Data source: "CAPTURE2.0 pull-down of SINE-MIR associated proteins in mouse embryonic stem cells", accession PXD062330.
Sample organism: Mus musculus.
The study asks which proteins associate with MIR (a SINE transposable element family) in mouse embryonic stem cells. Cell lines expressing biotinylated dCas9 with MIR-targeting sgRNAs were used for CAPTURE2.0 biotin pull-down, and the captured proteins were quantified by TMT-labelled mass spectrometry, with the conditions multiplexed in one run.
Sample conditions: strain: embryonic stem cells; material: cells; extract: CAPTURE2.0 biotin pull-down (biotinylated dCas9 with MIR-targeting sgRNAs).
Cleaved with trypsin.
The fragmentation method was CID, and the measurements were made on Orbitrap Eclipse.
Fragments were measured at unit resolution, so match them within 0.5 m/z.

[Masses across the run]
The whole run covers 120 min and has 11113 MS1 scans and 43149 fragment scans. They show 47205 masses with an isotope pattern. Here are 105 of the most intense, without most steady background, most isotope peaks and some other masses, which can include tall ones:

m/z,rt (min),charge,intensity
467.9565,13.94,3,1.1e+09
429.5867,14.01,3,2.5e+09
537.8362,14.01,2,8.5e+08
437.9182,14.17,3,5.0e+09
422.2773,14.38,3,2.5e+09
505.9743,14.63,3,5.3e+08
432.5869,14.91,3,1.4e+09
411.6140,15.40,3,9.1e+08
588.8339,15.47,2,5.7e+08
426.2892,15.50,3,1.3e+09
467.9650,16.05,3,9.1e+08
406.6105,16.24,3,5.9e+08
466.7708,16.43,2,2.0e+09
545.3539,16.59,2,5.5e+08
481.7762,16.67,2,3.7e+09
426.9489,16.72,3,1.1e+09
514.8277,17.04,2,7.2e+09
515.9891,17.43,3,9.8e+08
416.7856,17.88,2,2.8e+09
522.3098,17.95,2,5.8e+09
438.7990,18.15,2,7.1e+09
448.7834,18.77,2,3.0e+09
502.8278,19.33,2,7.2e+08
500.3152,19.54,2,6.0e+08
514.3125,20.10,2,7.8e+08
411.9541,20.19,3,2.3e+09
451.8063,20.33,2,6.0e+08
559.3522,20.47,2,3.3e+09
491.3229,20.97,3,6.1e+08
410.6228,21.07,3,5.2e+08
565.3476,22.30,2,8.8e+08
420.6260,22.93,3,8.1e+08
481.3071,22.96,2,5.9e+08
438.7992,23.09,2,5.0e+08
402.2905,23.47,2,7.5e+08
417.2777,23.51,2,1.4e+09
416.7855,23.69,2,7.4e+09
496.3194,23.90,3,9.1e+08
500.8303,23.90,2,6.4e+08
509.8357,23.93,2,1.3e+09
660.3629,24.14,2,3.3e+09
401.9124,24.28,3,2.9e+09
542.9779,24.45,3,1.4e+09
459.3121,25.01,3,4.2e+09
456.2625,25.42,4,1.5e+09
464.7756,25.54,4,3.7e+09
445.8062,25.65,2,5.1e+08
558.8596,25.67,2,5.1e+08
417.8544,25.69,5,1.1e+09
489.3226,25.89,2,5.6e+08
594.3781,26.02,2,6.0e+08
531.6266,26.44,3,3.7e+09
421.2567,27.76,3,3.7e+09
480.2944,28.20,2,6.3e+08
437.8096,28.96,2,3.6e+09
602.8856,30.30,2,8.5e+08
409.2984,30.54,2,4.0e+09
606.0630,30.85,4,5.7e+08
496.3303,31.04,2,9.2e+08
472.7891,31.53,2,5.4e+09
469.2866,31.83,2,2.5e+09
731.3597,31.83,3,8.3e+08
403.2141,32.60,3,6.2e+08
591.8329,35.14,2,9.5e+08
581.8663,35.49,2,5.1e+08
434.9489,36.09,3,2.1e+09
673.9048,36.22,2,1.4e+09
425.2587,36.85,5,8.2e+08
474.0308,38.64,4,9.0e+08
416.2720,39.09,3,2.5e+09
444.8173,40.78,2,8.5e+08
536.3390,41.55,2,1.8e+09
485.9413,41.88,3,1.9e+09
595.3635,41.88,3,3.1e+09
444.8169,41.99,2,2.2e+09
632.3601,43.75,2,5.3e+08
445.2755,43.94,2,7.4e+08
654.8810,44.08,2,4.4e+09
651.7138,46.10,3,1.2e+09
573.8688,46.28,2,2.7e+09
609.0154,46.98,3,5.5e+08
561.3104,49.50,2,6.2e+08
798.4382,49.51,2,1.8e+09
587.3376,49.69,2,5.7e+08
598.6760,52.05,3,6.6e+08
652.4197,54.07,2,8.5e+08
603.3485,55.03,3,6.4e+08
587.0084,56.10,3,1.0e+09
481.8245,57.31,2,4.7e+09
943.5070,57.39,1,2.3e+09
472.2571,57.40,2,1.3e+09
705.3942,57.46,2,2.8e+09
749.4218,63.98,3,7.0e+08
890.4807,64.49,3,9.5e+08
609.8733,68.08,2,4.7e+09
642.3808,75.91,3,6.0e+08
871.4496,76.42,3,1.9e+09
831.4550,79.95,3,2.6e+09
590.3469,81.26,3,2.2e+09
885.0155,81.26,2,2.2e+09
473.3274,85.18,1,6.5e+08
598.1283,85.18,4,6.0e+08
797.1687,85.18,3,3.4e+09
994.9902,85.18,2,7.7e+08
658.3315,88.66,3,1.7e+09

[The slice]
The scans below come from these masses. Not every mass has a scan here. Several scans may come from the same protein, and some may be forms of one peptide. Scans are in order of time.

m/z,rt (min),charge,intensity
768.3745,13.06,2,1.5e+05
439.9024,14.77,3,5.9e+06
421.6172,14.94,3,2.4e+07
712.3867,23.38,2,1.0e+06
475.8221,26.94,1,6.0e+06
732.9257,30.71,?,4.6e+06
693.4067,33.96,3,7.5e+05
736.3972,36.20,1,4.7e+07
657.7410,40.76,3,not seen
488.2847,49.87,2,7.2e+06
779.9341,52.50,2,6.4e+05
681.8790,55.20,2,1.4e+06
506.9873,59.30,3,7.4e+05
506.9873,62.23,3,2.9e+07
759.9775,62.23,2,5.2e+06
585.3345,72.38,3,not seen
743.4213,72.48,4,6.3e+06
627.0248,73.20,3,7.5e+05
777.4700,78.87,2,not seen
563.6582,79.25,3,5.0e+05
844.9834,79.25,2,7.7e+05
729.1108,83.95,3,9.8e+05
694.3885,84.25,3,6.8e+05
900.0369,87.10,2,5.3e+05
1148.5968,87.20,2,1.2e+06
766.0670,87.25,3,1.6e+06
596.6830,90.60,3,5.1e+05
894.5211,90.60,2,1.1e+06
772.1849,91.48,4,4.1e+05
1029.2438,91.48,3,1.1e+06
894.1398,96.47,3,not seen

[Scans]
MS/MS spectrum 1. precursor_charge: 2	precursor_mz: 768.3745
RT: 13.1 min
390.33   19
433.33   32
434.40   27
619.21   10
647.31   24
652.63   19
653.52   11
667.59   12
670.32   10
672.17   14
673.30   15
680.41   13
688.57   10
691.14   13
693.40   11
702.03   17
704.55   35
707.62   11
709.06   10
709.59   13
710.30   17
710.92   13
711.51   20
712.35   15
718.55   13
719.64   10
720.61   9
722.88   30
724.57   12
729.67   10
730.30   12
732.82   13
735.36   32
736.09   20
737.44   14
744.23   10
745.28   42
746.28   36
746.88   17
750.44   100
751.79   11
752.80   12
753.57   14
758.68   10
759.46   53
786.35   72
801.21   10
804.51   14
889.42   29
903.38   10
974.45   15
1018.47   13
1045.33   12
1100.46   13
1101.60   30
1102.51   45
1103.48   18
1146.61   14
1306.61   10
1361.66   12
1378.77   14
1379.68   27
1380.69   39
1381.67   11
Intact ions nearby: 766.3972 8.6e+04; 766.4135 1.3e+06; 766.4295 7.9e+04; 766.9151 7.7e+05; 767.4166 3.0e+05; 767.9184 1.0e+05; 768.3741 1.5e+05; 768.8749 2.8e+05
Proposed peptide: (+229.16)-C(+57.02)QEGGAAAASTQR
Match probability: 99%
Fragment ions: 704.55 -> y7 | 889.42 -> y10 | 1018.47 -> y11 | 1146.61 -> y12 | 390.33 -> b1 | 647.31 -> b3 | 903.38 -> b7 | 974.45 -> b8 | 1361.66 -> b12 | 759.46 -> precursor-H2O++

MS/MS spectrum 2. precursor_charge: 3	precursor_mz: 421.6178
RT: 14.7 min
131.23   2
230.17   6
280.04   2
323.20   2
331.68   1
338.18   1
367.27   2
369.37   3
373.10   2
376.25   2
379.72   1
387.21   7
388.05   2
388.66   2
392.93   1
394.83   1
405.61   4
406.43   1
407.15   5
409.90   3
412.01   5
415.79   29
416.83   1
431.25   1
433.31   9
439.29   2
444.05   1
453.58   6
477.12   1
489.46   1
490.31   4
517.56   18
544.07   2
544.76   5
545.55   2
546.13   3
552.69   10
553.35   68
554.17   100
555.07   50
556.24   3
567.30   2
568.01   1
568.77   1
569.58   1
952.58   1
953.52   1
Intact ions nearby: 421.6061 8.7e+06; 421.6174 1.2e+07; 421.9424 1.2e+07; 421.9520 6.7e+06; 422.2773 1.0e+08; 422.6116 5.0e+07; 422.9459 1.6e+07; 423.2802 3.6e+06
Proposed peptide: no reliable match

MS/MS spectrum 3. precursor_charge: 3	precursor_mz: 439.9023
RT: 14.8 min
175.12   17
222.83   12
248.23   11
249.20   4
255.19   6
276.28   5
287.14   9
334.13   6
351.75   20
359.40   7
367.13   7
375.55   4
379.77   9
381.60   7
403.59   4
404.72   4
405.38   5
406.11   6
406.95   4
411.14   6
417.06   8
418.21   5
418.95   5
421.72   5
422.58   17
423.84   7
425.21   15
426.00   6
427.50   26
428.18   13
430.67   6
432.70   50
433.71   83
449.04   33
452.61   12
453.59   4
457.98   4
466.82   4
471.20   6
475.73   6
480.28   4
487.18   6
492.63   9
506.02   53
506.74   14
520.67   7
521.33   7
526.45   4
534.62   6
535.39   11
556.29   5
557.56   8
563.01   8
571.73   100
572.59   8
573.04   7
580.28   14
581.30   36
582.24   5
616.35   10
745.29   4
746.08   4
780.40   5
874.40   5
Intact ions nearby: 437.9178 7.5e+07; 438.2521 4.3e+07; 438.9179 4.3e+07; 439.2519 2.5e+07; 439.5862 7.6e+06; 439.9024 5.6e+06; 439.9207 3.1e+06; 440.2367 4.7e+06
Proposed peptide: none found

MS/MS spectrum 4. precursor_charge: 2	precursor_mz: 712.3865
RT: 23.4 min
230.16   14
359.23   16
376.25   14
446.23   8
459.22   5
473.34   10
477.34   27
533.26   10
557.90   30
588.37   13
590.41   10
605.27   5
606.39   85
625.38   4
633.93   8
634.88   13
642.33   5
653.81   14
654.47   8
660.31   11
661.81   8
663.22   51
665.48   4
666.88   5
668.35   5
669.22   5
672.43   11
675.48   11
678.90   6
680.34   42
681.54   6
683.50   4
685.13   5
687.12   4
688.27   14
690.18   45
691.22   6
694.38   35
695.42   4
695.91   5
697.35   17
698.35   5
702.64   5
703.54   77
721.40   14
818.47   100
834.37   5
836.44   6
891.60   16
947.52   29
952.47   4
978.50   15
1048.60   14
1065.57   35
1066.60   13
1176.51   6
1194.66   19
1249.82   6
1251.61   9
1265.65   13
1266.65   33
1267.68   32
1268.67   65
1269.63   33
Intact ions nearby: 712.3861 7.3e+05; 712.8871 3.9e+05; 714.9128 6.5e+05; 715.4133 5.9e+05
Proposed peptide: (+229.16)-ESSGIDETK(+229.16)
Match probability: 99%
Fragment ions: 376.25 -> y1 | 477.34 -> y2 | 606.39 -> y3 | 721.40 -> y4 | 834.37 -> y5 | 891.60 -> y6 | 978.50 -> y7 | 1065.57 -> y8 | 359.23 -> b1 | 446.23 -> b2 | 533.26 -> b3 | 590.41 -> b4 | 818.47 -> b6 | 947.52 -> b7 | 588.37 -> y3-H2O | 1048.60 -> b8 or y8-NH3 | 703.54 -> precursor-H2O++ | 1066.60 -> y8 iso1

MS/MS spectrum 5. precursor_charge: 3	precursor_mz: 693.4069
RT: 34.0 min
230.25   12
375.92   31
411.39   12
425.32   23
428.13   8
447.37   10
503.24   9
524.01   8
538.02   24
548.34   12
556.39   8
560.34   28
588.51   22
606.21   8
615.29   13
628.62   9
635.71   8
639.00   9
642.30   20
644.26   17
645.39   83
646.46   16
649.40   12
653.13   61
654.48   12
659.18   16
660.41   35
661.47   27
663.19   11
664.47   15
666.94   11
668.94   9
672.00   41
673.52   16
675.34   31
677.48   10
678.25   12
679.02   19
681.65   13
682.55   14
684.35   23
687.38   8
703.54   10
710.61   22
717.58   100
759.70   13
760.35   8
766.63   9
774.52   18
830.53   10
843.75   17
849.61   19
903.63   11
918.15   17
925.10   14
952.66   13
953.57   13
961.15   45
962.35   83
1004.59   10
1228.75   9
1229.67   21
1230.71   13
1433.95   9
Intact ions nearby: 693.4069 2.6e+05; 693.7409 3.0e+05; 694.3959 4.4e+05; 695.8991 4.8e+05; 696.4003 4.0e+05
Proposed peptide: (+229.16)-YK(+229.16)VPQTEEPTAK(+229.16)
Match probability: 99%
Fragment ions: 447.37 -> y2 | 548.34 -> y3 | 645.39 -> y4 | 774.52 -> y5 | 903.63 -> y6 | 1004.59 -> y7 | 503.24 -> y7++ | 1229.67 -> y9 | 615.29 -> y9++ | 843.75 -> y11++ | 375.92 -> b2++ | 849.61 -> b3 | 425.32 -> b3++ | 538.02 -> b5++ | 588.51 -> b6++ | 653.13 -> b7++ | 1433.95 -> b8 | 717.58 -> b8++ | 687.38 -> precursor-H2O+++ | 646.46 -> y4 iso1 | 1230.71 -> y9 iso1

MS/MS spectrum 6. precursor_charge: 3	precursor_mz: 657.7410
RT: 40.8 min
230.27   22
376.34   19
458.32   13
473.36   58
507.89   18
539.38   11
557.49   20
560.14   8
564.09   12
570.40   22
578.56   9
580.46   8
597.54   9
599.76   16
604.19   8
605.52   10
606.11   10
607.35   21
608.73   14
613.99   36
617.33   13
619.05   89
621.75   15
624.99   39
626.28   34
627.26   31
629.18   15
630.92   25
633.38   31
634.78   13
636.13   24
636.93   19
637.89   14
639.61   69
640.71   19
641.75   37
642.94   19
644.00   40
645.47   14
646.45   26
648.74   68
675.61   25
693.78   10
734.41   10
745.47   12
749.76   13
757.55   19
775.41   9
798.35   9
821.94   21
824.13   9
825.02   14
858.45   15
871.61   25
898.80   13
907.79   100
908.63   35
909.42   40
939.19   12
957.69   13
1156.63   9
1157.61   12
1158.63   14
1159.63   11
Proposed peptide: (+229.16)-VEGTEIVK(+229.16)PSPK(+229.16)
Match probability: 99%
Fragment ions: 376.34 -> y1 | 473.36 -> y2 | 507.89 -> y5++ | 557.49 -> y6++ | 613.99 -> y7++ | 757.55 -> y10++ | 821.94 -> y11++ | 458.32 -> b2 | 745.47 -> b5 | 858.45 -> b6 | 957.69 -> b7 | 798.35 -> b11++

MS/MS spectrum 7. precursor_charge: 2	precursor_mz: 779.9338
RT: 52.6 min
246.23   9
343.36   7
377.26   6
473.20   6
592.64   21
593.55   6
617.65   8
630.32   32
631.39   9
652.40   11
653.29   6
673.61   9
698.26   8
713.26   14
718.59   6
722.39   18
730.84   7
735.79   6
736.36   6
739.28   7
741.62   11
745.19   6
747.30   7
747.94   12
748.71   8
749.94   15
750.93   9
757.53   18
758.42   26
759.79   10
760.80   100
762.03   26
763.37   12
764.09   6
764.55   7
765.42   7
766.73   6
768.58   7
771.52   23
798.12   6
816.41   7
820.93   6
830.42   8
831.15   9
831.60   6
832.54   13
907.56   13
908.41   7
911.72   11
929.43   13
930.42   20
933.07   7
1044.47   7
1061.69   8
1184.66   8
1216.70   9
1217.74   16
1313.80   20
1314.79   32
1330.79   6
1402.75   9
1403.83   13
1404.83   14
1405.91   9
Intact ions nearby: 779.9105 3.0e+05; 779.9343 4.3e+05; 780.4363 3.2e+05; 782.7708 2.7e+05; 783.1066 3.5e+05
Proposed peptide: (+229.16)-LTADLSPGTIDAR
Match probability: 90%
Fragment ions: 246.23 -> y2 | 816.41 -> y8 | 929.43 -> y9 | 1044.47 -> y10 | 1216.70 -> y12 | 343.36 -> b1 | 630.32 -> b4 | 830.42 -> b6 | 1313.80 -> b11 | 631.39 -> b4 iso1

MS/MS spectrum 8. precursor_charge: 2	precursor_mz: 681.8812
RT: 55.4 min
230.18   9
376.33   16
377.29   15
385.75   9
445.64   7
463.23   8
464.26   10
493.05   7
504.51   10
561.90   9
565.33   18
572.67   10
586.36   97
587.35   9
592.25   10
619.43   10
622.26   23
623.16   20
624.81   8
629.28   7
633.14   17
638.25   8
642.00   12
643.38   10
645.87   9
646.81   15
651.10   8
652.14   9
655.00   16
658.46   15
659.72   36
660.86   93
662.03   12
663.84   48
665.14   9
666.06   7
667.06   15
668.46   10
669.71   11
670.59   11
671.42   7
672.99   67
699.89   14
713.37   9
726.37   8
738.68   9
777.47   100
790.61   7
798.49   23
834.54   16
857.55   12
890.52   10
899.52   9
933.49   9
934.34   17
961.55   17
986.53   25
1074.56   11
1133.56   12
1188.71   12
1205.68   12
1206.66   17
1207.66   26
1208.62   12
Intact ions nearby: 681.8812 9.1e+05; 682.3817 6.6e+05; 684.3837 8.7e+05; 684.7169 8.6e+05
Proposed peptide: (+229.16)-FSTPDLALNR
Match probability: 99%
Fragment ions: 586.36 -> y5 | 798.49 -> y7 | 899.52 -> y8 | 986.53 -> y9 | 377.29 -> b1 | 464.26 -> b2 | 565.33 -> b3 | 777.47 -> b5 | 890.52 -> b6 | 961.55 -> b7 | 1074.56 -> b8 | 1188.71 -> b9 | 672.99 -> precursor-H2O++ | 587.35 -> y5 iso1

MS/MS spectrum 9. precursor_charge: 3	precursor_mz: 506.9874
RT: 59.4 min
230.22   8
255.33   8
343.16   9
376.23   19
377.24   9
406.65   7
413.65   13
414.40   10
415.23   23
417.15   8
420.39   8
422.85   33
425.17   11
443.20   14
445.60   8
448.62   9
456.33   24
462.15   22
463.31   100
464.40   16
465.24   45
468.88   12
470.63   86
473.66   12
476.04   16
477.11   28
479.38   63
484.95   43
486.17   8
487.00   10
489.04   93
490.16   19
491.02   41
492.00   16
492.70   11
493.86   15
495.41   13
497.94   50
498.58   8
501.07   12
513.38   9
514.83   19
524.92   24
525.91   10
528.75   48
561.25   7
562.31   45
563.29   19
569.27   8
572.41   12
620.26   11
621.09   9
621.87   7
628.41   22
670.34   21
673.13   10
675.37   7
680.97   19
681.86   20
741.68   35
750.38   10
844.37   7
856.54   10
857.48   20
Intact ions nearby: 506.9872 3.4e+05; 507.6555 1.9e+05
Proposed peptide: (+229.16)-LLLSTSLDAK(+229.16)
Match probability: 85%
Fragment ions: 376.23 -> y1 | 562.31 -> y3 | 675.37 -> y4 | 476.04 -> y7++ | 343.16 -> b1 | 456.33 -> b2 | 569.27 -> b3 | 844.37 -> b6 | 422.85 -> b6++ | 479.38 -> b7++ | 572.41 -> b9++ | 470.63 -> b7-H2O++ | 501.07 -> precursor-H2O+++ | 563.29 -> y3 iso1

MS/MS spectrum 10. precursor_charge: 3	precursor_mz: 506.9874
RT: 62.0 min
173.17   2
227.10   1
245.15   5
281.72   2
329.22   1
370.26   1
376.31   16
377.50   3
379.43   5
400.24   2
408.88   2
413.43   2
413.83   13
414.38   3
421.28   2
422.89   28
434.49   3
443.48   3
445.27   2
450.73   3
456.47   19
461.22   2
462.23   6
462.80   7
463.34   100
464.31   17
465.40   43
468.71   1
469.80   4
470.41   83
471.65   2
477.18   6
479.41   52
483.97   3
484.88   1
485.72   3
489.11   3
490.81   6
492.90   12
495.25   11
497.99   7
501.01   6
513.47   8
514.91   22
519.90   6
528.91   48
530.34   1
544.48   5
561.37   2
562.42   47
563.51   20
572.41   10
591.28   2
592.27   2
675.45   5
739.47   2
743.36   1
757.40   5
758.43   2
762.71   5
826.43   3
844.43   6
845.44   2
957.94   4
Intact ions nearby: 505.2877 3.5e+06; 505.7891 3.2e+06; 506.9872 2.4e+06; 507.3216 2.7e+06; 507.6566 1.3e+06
Same precursor as scan 9, but 3 min later. Recurring here: that scan's b2, b6, b6++, b7++, b9++, y1, y3 and y4.
Proposed peptide: (+229.16)-LLLSTSLDAK(+229.16)
Match probability: 98%
Fragment ions: 376.31 -> y1 | 562.42 -> y3 | 281.72 -> y3++ | 675.45 -> y4 | 456.47 -> b2 | 757.40 -> b5 | 379.43 -> b5++ | 844.43 -> b6 | 422.89 -> b6++ | 479.41 -> b7++ | 572.41 -> b9++ | 413.83 -> b6-H2O++ | 470.41 -> b7-H2O++ | 377.50 -> y1 iso1 | 563.51 -> y3 iso1 | 758.43 -> b5 iso1 | 845.44 -> b6 iso1

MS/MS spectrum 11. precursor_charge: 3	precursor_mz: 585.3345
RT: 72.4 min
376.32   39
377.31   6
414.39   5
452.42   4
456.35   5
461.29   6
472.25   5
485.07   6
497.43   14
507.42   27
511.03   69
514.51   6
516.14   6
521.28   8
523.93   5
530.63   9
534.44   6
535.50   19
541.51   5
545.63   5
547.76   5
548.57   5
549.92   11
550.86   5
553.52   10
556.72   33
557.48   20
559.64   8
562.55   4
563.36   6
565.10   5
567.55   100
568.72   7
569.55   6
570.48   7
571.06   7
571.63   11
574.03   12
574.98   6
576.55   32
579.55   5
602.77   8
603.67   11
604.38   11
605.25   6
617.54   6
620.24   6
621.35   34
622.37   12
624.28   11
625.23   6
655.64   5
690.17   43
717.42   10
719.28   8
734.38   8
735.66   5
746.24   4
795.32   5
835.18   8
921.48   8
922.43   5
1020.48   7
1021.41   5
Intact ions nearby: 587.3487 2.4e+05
Proposed peptide: (+229.16)-NIYVSDVLNMK(+229.16)
Match probability: 99%
Fragment ions: 376.32 -> y1 | 507.42 -> y2 | 621.35 -> y3 | 734.38 -> y4 | 620.24 -> b3 | 719.28 -> b4 | 921.48 -> b6 | 1020.48 -> b7 | 511.03 -> b7++ | 567.55 -> b8++ | 624.28 -> b9++ | 690.17 -> b10++ | 604.38 -> y3-NH3 | 717.42 -> y4-NH3 | 377.31 -> y1 iso1 | 622.37 -> y3 iso1 | 922.43 -> b6 iso1 | 1021.41 -> b7 iso1

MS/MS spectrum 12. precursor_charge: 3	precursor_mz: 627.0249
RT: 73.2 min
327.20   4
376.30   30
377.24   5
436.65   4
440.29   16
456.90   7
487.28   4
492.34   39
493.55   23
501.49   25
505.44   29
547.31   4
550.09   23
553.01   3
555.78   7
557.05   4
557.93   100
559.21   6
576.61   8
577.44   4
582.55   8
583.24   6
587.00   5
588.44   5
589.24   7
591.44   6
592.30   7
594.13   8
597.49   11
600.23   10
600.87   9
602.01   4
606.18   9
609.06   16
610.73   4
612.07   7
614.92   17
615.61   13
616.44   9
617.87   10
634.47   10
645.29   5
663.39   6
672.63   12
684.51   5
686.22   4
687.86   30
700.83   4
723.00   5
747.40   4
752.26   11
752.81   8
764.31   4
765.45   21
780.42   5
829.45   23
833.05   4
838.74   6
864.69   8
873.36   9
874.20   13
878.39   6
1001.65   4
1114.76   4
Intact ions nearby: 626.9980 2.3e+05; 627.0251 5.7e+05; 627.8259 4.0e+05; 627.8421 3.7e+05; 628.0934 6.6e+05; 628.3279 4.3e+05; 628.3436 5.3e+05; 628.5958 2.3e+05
Proposed peptide: (+229.16)-GASSIAITALMEEK(+229.16)
Match probability: 99%
Fragment ions: 376.30 -> y1 | 505.44 -> y2 | 634.47 -> y3 | 765.45 -> y4 | 878.39 -> y5 | 582.55 -> y8++ | 617.87 -> y9++ | 645.29 -> b5 | 829.45 -> b7 | 1001.65 -> b9 | 501.49 -> b9++ | 1114.76 -> b10 | 557.93 -> b10++ | 687.86 -> b12++ | 487.28 -> y2-H2O | 747.40 -> y4-H2O | 609.06 -> y9-H2O++ | 492.34 -> b9-H2O++ | 377.24 -> y1 iso1

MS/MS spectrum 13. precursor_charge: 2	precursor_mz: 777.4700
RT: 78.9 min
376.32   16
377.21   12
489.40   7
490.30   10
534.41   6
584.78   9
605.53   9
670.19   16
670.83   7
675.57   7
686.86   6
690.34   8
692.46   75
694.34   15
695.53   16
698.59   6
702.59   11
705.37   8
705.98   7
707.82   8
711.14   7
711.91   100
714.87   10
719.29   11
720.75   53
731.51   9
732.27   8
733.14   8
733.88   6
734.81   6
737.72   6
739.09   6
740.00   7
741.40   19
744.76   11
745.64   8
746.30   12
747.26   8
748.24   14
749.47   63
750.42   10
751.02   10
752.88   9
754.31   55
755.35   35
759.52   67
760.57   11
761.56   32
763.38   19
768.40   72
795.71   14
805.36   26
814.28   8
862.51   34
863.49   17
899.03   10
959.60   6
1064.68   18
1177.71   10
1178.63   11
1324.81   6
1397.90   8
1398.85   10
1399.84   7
Proposed peptide: (+229.16)-FISDIPYLK(+229.16)
Match probability: 99%
Fragment ions: 376.32 -> y1 | 489.40 -> y2 | 749.47 -> y4 | 862.51 -> y5 | 1064.68 -> y7 | 1177.71 -> y8 | 377.21 -> b1 | 490.30 -> b2 | 692.46 -> b4 | 805.36 -> b5 | 1178.63 -> b8 | 731.51 -> y4-H2O | 959.60 -> y6-H2O | 768.40 -> precursor-H2O++ | 750.42 -> y4 iso1 | 863.49 -> y5 iso1

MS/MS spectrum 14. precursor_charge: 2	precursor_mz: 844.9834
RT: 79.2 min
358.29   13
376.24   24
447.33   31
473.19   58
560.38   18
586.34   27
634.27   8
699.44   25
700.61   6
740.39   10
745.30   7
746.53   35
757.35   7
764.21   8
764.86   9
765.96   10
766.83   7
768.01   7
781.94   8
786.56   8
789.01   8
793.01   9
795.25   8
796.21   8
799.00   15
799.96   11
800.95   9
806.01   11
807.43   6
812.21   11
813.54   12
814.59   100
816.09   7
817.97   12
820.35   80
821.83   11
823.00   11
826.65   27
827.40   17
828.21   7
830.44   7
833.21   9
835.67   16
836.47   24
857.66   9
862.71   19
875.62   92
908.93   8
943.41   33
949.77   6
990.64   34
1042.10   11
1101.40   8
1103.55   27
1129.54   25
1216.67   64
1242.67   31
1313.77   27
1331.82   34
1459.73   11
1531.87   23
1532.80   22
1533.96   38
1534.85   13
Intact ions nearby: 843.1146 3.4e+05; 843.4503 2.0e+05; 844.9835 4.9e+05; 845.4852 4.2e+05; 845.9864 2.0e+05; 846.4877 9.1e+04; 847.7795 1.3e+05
Proposed peptide: (+229.16)-QDLIDEWIAK(+229.16)
Match probability: 99%
Fragment ions: 376.24 -> y1 | 447.33 -> y2 | 560.38 -> y3 | 746.53 -> y4 | 875.62 -> y5 | 990.64 -> y6 | 1103.55 -> y7 | 1216.67 -> y8 | 1331.82 -> y9 | 358.29 -> b1 | 473.19 -> b2 | 586.34 -> b3 | 699.44 -> b4 | 814.59 -> b5 | 943.41 -> b6 | 1129.54 -> b7 | 1242.67 -> b8 | 1313.77 -> b9 | 700.61 -> b4 iso1

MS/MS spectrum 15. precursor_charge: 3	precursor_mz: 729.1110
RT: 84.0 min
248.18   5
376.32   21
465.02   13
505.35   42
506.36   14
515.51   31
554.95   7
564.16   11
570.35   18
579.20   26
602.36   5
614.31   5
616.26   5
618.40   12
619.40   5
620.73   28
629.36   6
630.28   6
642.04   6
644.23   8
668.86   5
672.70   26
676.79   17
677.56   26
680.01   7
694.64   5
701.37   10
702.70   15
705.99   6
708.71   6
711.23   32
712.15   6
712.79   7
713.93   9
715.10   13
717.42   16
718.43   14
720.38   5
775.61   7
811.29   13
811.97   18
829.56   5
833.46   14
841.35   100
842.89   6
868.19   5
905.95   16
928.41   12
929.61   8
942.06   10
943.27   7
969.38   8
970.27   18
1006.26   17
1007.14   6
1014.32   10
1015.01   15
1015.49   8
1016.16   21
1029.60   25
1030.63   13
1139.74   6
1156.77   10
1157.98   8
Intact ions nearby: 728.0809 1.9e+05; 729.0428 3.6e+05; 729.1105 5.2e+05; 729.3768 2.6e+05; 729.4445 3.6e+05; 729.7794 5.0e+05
Proposed peptide: (+229.16)-LSALSQVTPLLTNIEK(+229.16)
Match probability: 99%
Fragment ions: 376.32 -> y1 | 505.35 -> y2 | 618.40 -> y3 | 833.46 -> y5 | 1156.77 -> y8 | 579.20 -> y8++ | 629.36 -> y9++ | 842.89 -> y13++ | 614.31 -> b4 | 701.37 -> b5 | 829.56 -> b6 | 1029.60 -> b8 | 515.51 -> b8++ | 564.16 -> b9++ | 676.79 -> b11++ | 841.35 -> b14++ | 905.95 -> b15++ | 1139.74 -> y8-NH3 | 554.95 -> b9-H2O++ | 775.61 -> b13-H2O++ | 620.73 -> b10++ or y9-H2O++ | 506.36 -> y2 iso1 | 619.40 -> y3 iso1 | 1030.63 -> b8 iso1

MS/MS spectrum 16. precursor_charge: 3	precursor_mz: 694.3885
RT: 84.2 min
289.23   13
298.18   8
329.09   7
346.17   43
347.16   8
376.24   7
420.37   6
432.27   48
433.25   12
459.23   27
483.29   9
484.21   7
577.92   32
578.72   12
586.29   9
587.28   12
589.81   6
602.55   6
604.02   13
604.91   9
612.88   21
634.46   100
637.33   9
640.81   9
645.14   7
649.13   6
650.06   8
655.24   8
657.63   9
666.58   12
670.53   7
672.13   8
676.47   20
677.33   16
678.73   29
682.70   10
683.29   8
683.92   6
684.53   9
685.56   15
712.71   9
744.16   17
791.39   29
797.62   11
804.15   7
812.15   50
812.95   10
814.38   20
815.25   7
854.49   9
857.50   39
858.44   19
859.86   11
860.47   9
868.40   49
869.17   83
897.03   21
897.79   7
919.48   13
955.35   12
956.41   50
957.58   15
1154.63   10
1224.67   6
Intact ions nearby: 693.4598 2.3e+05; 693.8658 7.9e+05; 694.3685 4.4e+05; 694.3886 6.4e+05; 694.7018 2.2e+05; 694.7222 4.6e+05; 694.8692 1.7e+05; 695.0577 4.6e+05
Proposed peptide: (+229.16)-QDLASLPAELINQIGNR
Match probability: 99%
Fragment ions: 289.23 -> y2 | 346.17 -> y3 | 459.23 -> y4 | 587.28 -> y5 | 814.38 -> y7 | 1224.67 -> y11 | 612.88 -> y11++ | 712.71 -> y13++ | 586.29 -> b3 | 857.50 -> b6 | 1154.63 -> b9 | 577.92 -> b9++ | 634.46 -> b10++ | 812.15 -> b13++ | 868.40 -> b14++ | 897.03 -> b15++ | 329.09 -> y3-NH3 | 683.29 -> y6-H2O | 815.25 -> y7 iso1 | 858.44 -> b6 iso1

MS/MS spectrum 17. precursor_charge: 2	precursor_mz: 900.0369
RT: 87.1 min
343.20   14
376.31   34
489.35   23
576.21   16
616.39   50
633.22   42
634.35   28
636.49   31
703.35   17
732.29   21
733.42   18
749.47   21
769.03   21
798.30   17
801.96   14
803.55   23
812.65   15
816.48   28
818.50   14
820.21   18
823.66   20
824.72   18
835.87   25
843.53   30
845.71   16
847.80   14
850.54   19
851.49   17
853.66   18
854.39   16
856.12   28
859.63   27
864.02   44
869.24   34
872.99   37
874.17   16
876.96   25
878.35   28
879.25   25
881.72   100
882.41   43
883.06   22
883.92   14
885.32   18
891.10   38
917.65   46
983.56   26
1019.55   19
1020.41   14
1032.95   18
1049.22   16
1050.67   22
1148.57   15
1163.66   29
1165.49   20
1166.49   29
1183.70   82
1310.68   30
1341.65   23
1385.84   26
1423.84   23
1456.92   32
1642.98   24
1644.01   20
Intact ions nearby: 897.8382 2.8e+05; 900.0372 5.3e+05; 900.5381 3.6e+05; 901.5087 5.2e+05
Proposed peptide: (+229.16)-IASDSLSFLFIK(+229.16)
Match probability: 99%
Fragment ions: 376.31 -> y1 | 489.35 -> y2 | 636.49 -> y3 | 749.47 -> y4 | 983.56 -> y6 | 1183.70 -> y8 | 1385.84 -> y10 | 1456.92 -> y11 | 343.20 -> b1 | 616.39 -> b4 | 703.35 -> b5 | 816.48 -> b6 | 1050.67 -> b8 | 1163.66 -> b9 | 1310.68 -> b10 | 1423.84 -> b11 | 891.10 -> precursor-H2O++

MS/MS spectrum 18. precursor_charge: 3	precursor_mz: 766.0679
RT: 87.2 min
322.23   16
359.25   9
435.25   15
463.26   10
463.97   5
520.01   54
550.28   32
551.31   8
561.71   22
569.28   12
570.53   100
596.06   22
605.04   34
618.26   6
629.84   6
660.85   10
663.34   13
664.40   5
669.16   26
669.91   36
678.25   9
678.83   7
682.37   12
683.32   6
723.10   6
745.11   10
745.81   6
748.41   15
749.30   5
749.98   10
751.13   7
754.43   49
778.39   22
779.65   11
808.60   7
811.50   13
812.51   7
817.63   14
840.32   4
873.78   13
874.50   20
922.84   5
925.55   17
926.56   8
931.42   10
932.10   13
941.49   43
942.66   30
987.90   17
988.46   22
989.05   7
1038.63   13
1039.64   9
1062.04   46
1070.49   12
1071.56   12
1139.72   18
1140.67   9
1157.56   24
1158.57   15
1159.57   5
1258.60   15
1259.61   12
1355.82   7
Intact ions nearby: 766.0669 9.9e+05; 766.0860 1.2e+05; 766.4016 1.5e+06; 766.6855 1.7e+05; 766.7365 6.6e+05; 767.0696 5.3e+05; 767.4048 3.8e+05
Proposed peptide: (+229.16)-EPLLENLTSEYDLDLFR
Match probability: 99%
Fragment ions: 322.23 -> y2 | 435.25 -> y3 | 550.28 -> y4 | 663.34 -> y5 | 778.39 -> y6 | 941.49 -> y7 | 1070.49 -> y8 | 1157.56 -> y9 | 1258.60 -> y10 | 629.84 -> y10++ | 359.25 -> b1 | 569.28 -> b3 | 682.37 -> b4 | 811.50 -> b5 | 925.55 -> b6 | 1038.63 -> b7 | 520.01 -> b7++ | 1139.72 -> b8 | 570.53 -> b8++ | 1355.82 -> b10 | 678.83 -> b10++ | 817.63 -> b12++ | 931.42 -> b14++ | 988.46 -> b15++ | 1062.04 -> b16++ | 605.04 -> b9-H2O++ | 808.60 -> b12-H2O++ | 683.32 -> b4 iso1 | 812.51 -> b5 iso1 | 926.56 -> b6 iso1 | 942.66 -> y7 iso1 | 1039.64 -> b7 iso1 | 1140.67 -> b8 iso1 | 1158.57 -> y9 iso1 | 1259.61 -> y10 iso1

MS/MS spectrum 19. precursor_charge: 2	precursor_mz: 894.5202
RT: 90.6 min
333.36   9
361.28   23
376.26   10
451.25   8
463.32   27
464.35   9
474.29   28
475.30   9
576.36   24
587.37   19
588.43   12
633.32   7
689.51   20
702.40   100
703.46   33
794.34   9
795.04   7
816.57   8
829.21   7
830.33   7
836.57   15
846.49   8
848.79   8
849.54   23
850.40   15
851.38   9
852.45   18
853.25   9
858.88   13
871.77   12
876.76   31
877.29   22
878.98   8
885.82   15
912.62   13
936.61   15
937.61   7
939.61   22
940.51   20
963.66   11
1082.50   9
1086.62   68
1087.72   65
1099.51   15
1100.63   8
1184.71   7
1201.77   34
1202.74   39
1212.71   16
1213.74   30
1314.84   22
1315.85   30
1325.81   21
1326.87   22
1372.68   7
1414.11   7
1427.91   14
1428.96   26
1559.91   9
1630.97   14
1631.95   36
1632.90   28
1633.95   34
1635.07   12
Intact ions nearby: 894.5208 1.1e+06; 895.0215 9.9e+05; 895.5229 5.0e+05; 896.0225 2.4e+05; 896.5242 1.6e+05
Proposed peptide: (+229.16)-MLIDFSYLLSK(+229.16)
Match probability: 99%
Fragment ions: 376.26 -> y1 | 463.32 -> y2 | 576.36 -> y3 | 689.51 -> y4 | 852.45 -> y5 | 939.61 -> y6 | 1086.62 -> y7 | 1201.77 -> y8 | 1314.84 -> y9 | 1427.91 -> y10 | 361.28 -> b1 | 474.29 -> b2 | 587.37 -> b3 | 702.40 -> b4 | 849.54 -> b5 | 936.61 -> b6 | 1099.51 -> b7 | 1212.71 -> b8 | 1325.81 -> b9 | 333.36 -> a1 | 885.82 -> precursor-H2O++ | 464.35 -> y2 iso1 | 475.30 -> b2 iso1 | 703.46 -> b4 iso1 | 850.40 -> b5 iso1 | 937.61 -> b6 iso1 | 1100.63 -> b7 iso1

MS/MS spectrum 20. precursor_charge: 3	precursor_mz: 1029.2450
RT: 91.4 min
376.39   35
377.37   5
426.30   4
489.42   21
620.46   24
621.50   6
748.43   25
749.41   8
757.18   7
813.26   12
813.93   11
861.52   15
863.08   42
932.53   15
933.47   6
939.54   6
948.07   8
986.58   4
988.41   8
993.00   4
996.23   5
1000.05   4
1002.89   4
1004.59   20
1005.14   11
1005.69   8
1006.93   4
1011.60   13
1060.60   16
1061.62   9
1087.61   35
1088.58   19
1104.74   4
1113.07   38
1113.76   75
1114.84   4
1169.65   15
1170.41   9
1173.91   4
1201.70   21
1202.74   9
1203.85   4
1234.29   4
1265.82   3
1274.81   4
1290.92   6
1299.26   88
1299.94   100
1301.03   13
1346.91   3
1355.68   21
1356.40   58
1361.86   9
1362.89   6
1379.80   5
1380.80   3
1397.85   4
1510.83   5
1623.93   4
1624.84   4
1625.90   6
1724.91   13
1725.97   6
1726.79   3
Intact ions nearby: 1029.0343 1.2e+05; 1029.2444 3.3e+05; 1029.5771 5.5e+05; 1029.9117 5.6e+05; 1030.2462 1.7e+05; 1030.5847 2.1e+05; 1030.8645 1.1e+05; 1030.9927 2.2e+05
Proposed peptide: (+229.16)-EISQETAVNPVDIVSTLQALQMLK(+229.16)
Match probability: 99%
Fragment ions: 376.39 -> y1 | 489.42 -> y2 | 620.46 -> y3 | 748.43 -> y4 | 861.52 -> y5 | 932.53 -> y6 | 1060.60 -> y7 | 1274.81 -> y9 | 1361.86 -> y10 | 1000.05 -> y16++ | 988.41 -> b7 | 1087.61 -> b8 | 1201.70 -> b9 | 1397.85 -> b11 | 757.18 -> b12++ | 1625.90 -> b13 | 813.26 -> b13++ | 1724.91 -> b14 | 863.08 -> b14++ | 1113.07 -> b19++ | 1169.65 -> b20++ | 1299.26 -> b22++ | 1379.80 -> b11-H2O | 948.07 -> b16-H2O++ | 1004.59 -> b17-H2O++ | 1346.91 -> b23-H2O++ | 377.37 -> y1 iso1 | 621.50 -> y3 iso1 | 749.41 -> y4 iso1 | 933.47 -> y6 iso1 | 1061.62 -> y7 iso1 | 1088.58 -> b8 iso1 | 1202.74 -> b9 iso1 | 1362.89 -> y10 iso1 | 1725.97 -> b14 iso1

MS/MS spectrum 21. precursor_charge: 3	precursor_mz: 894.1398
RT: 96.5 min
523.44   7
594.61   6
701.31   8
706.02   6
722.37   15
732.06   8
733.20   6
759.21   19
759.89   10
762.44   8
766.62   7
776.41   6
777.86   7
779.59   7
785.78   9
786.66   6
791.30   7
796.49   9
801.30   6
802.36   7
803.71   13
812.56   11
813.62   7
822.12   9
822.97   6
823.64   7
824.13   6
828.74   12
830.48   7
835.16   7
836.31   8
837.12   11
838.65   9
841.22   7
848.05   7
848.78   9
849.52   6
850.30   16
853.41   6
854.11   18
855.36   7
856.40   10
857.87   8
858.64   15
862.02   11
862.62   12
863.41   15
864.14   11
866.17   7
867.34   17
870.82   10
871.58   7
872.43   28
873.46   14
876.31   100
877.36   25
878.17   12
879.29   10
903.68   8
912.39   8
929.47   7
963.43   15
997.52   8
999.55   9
Proposed peptide: (+42.01)-MEVASQALGPLVTELYDVQAFK(+229.16)
Match probability: 90%
Fragment ions: 722.37 -> y4 | 876.31 -> y13++ | 759.21 -> b7 | 872.43 -> b8 | 929.47 -> b9 | 855.36 -> b8-NH3 | 912.39 -> b9-NH3 | 873.46 -> b8 iso1

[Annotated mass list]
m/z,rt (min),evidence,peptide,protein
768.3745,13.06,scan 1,(+229.16)-C(+57.02)QEGGAAAASTQR,L1td1
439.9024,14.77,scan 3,unknown,-
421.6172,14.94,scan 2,unknown,-
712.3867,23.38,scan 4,(+229.16)-ESSGIDETK(+229.16),Rbbp6
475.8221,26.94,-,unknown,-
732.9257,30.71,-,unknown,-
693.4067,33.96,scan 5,(+229.16)-YK(+229.16)VPQTEEPTAK(+229.16),L1td1
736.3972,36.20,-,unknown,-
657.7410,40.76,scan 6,(+229.16)-VEGTEIVK(+229.16)PSPK(+229.16),Rbbp6
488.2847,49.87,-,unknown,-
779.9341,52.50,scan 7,(+229.16)-LTADLSPGTIDAR,L1td1
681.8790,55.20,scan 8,(+229.16)-FSTPDLALNR,Nacc1
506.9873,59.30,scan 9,(+229.16)-LLLSTSLDAK(+229.16),Ints3
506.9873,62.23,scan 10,(+229.16)-LLLSTSLDAK(+229.16),Ints3
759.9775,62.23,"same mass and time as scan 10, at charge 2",(+229.16)-LLLSTSLDAK(+229.16),Ints3
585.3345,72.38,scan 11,(+229.16)-NIYVSDVLNMK(+229.16),L1td1
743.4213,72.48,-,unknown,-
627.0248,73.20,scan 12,(+229.16)-GASSIAITALMEEK(+229.16),Rbbp6
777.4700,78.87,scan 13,(+229.16)-FISDIPYLK(+229.16),L1td1
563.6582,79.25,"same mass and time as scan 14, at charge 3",(+229.16)-QDLIDEWIAK(+229.16),Kat7
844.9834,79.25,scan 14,(+229.16)-QDLIDEWIAK(+229.16),Kat7
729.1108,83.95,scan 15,(+229.16)-LSALSQVTPLLTNIEK(+229.16),L1td1
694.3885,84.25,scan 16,(+229.16)-QDLASLPAELINQIGNR,Nacc1
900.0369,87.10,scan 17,(+229.16)-IASDSLSFLFIK(+229.16),L1td1
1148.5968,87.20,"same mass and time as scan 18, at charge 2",(+229.16)-EPLLENLTSEYDLDLFR,Kat7
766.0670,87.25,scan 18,(+229.16)-EPLLENLTSEYDLDLFR,Kat7
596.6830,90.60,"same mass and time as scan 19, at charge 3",(+229.16)-MLIDFSYLLSK(+229.16),Kat7
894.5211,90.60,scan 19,(+229.16)-MLIDFSYLLSK(+229.16),Kat7
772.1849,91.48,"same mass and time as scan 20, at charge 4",(+229.16)-EISQETAVNPVDIVSTLQALQMLK(+229.16),Kat7
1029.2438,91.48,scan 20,(+229.16)-EISQETAVNPVDIVSTLQALQMLK(+229.16),Kat7
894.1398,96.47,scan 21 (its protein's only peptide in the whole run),(+42.01)-MEVASQALGPLVTELYDVQAFK(+229.16),Umps (rests on one peptide)

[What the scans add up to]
- Scans 1, 5, 7, 11, 13, 15 and 17: 7 peptides of LINE-1 type transposase domain-containing protein 1 (L1td1, Q587J6). These scans cover residues 306-317, 450-462, 494-509, 512-523, 555-565, 710-722 and 767-775 of its 782 residues.
- Scans 4, 6 and 12: 3 peptides of E3 ubiquitin-protein ligase RBBP6 (Rbbp6, P97868). These scans cover residues 450-463, 963-971 and 1170-1181 of its 1790 residues.
- Scans 8 and 16: 2 peptides of Nucleus accumbens-associated protein 1 (Nacc1, Q7TSZ8). These scans cover residues 207-216 and 324-340 of its 514 residues.
- Scans 14, 18, 19 and 20: 4 peptides of Histone acetyltransferase KAT7 (Kat7, Q5SVQ0). These scans cover residues 297-313, 491-501, 545-568 and 580-589 of its 613 residues.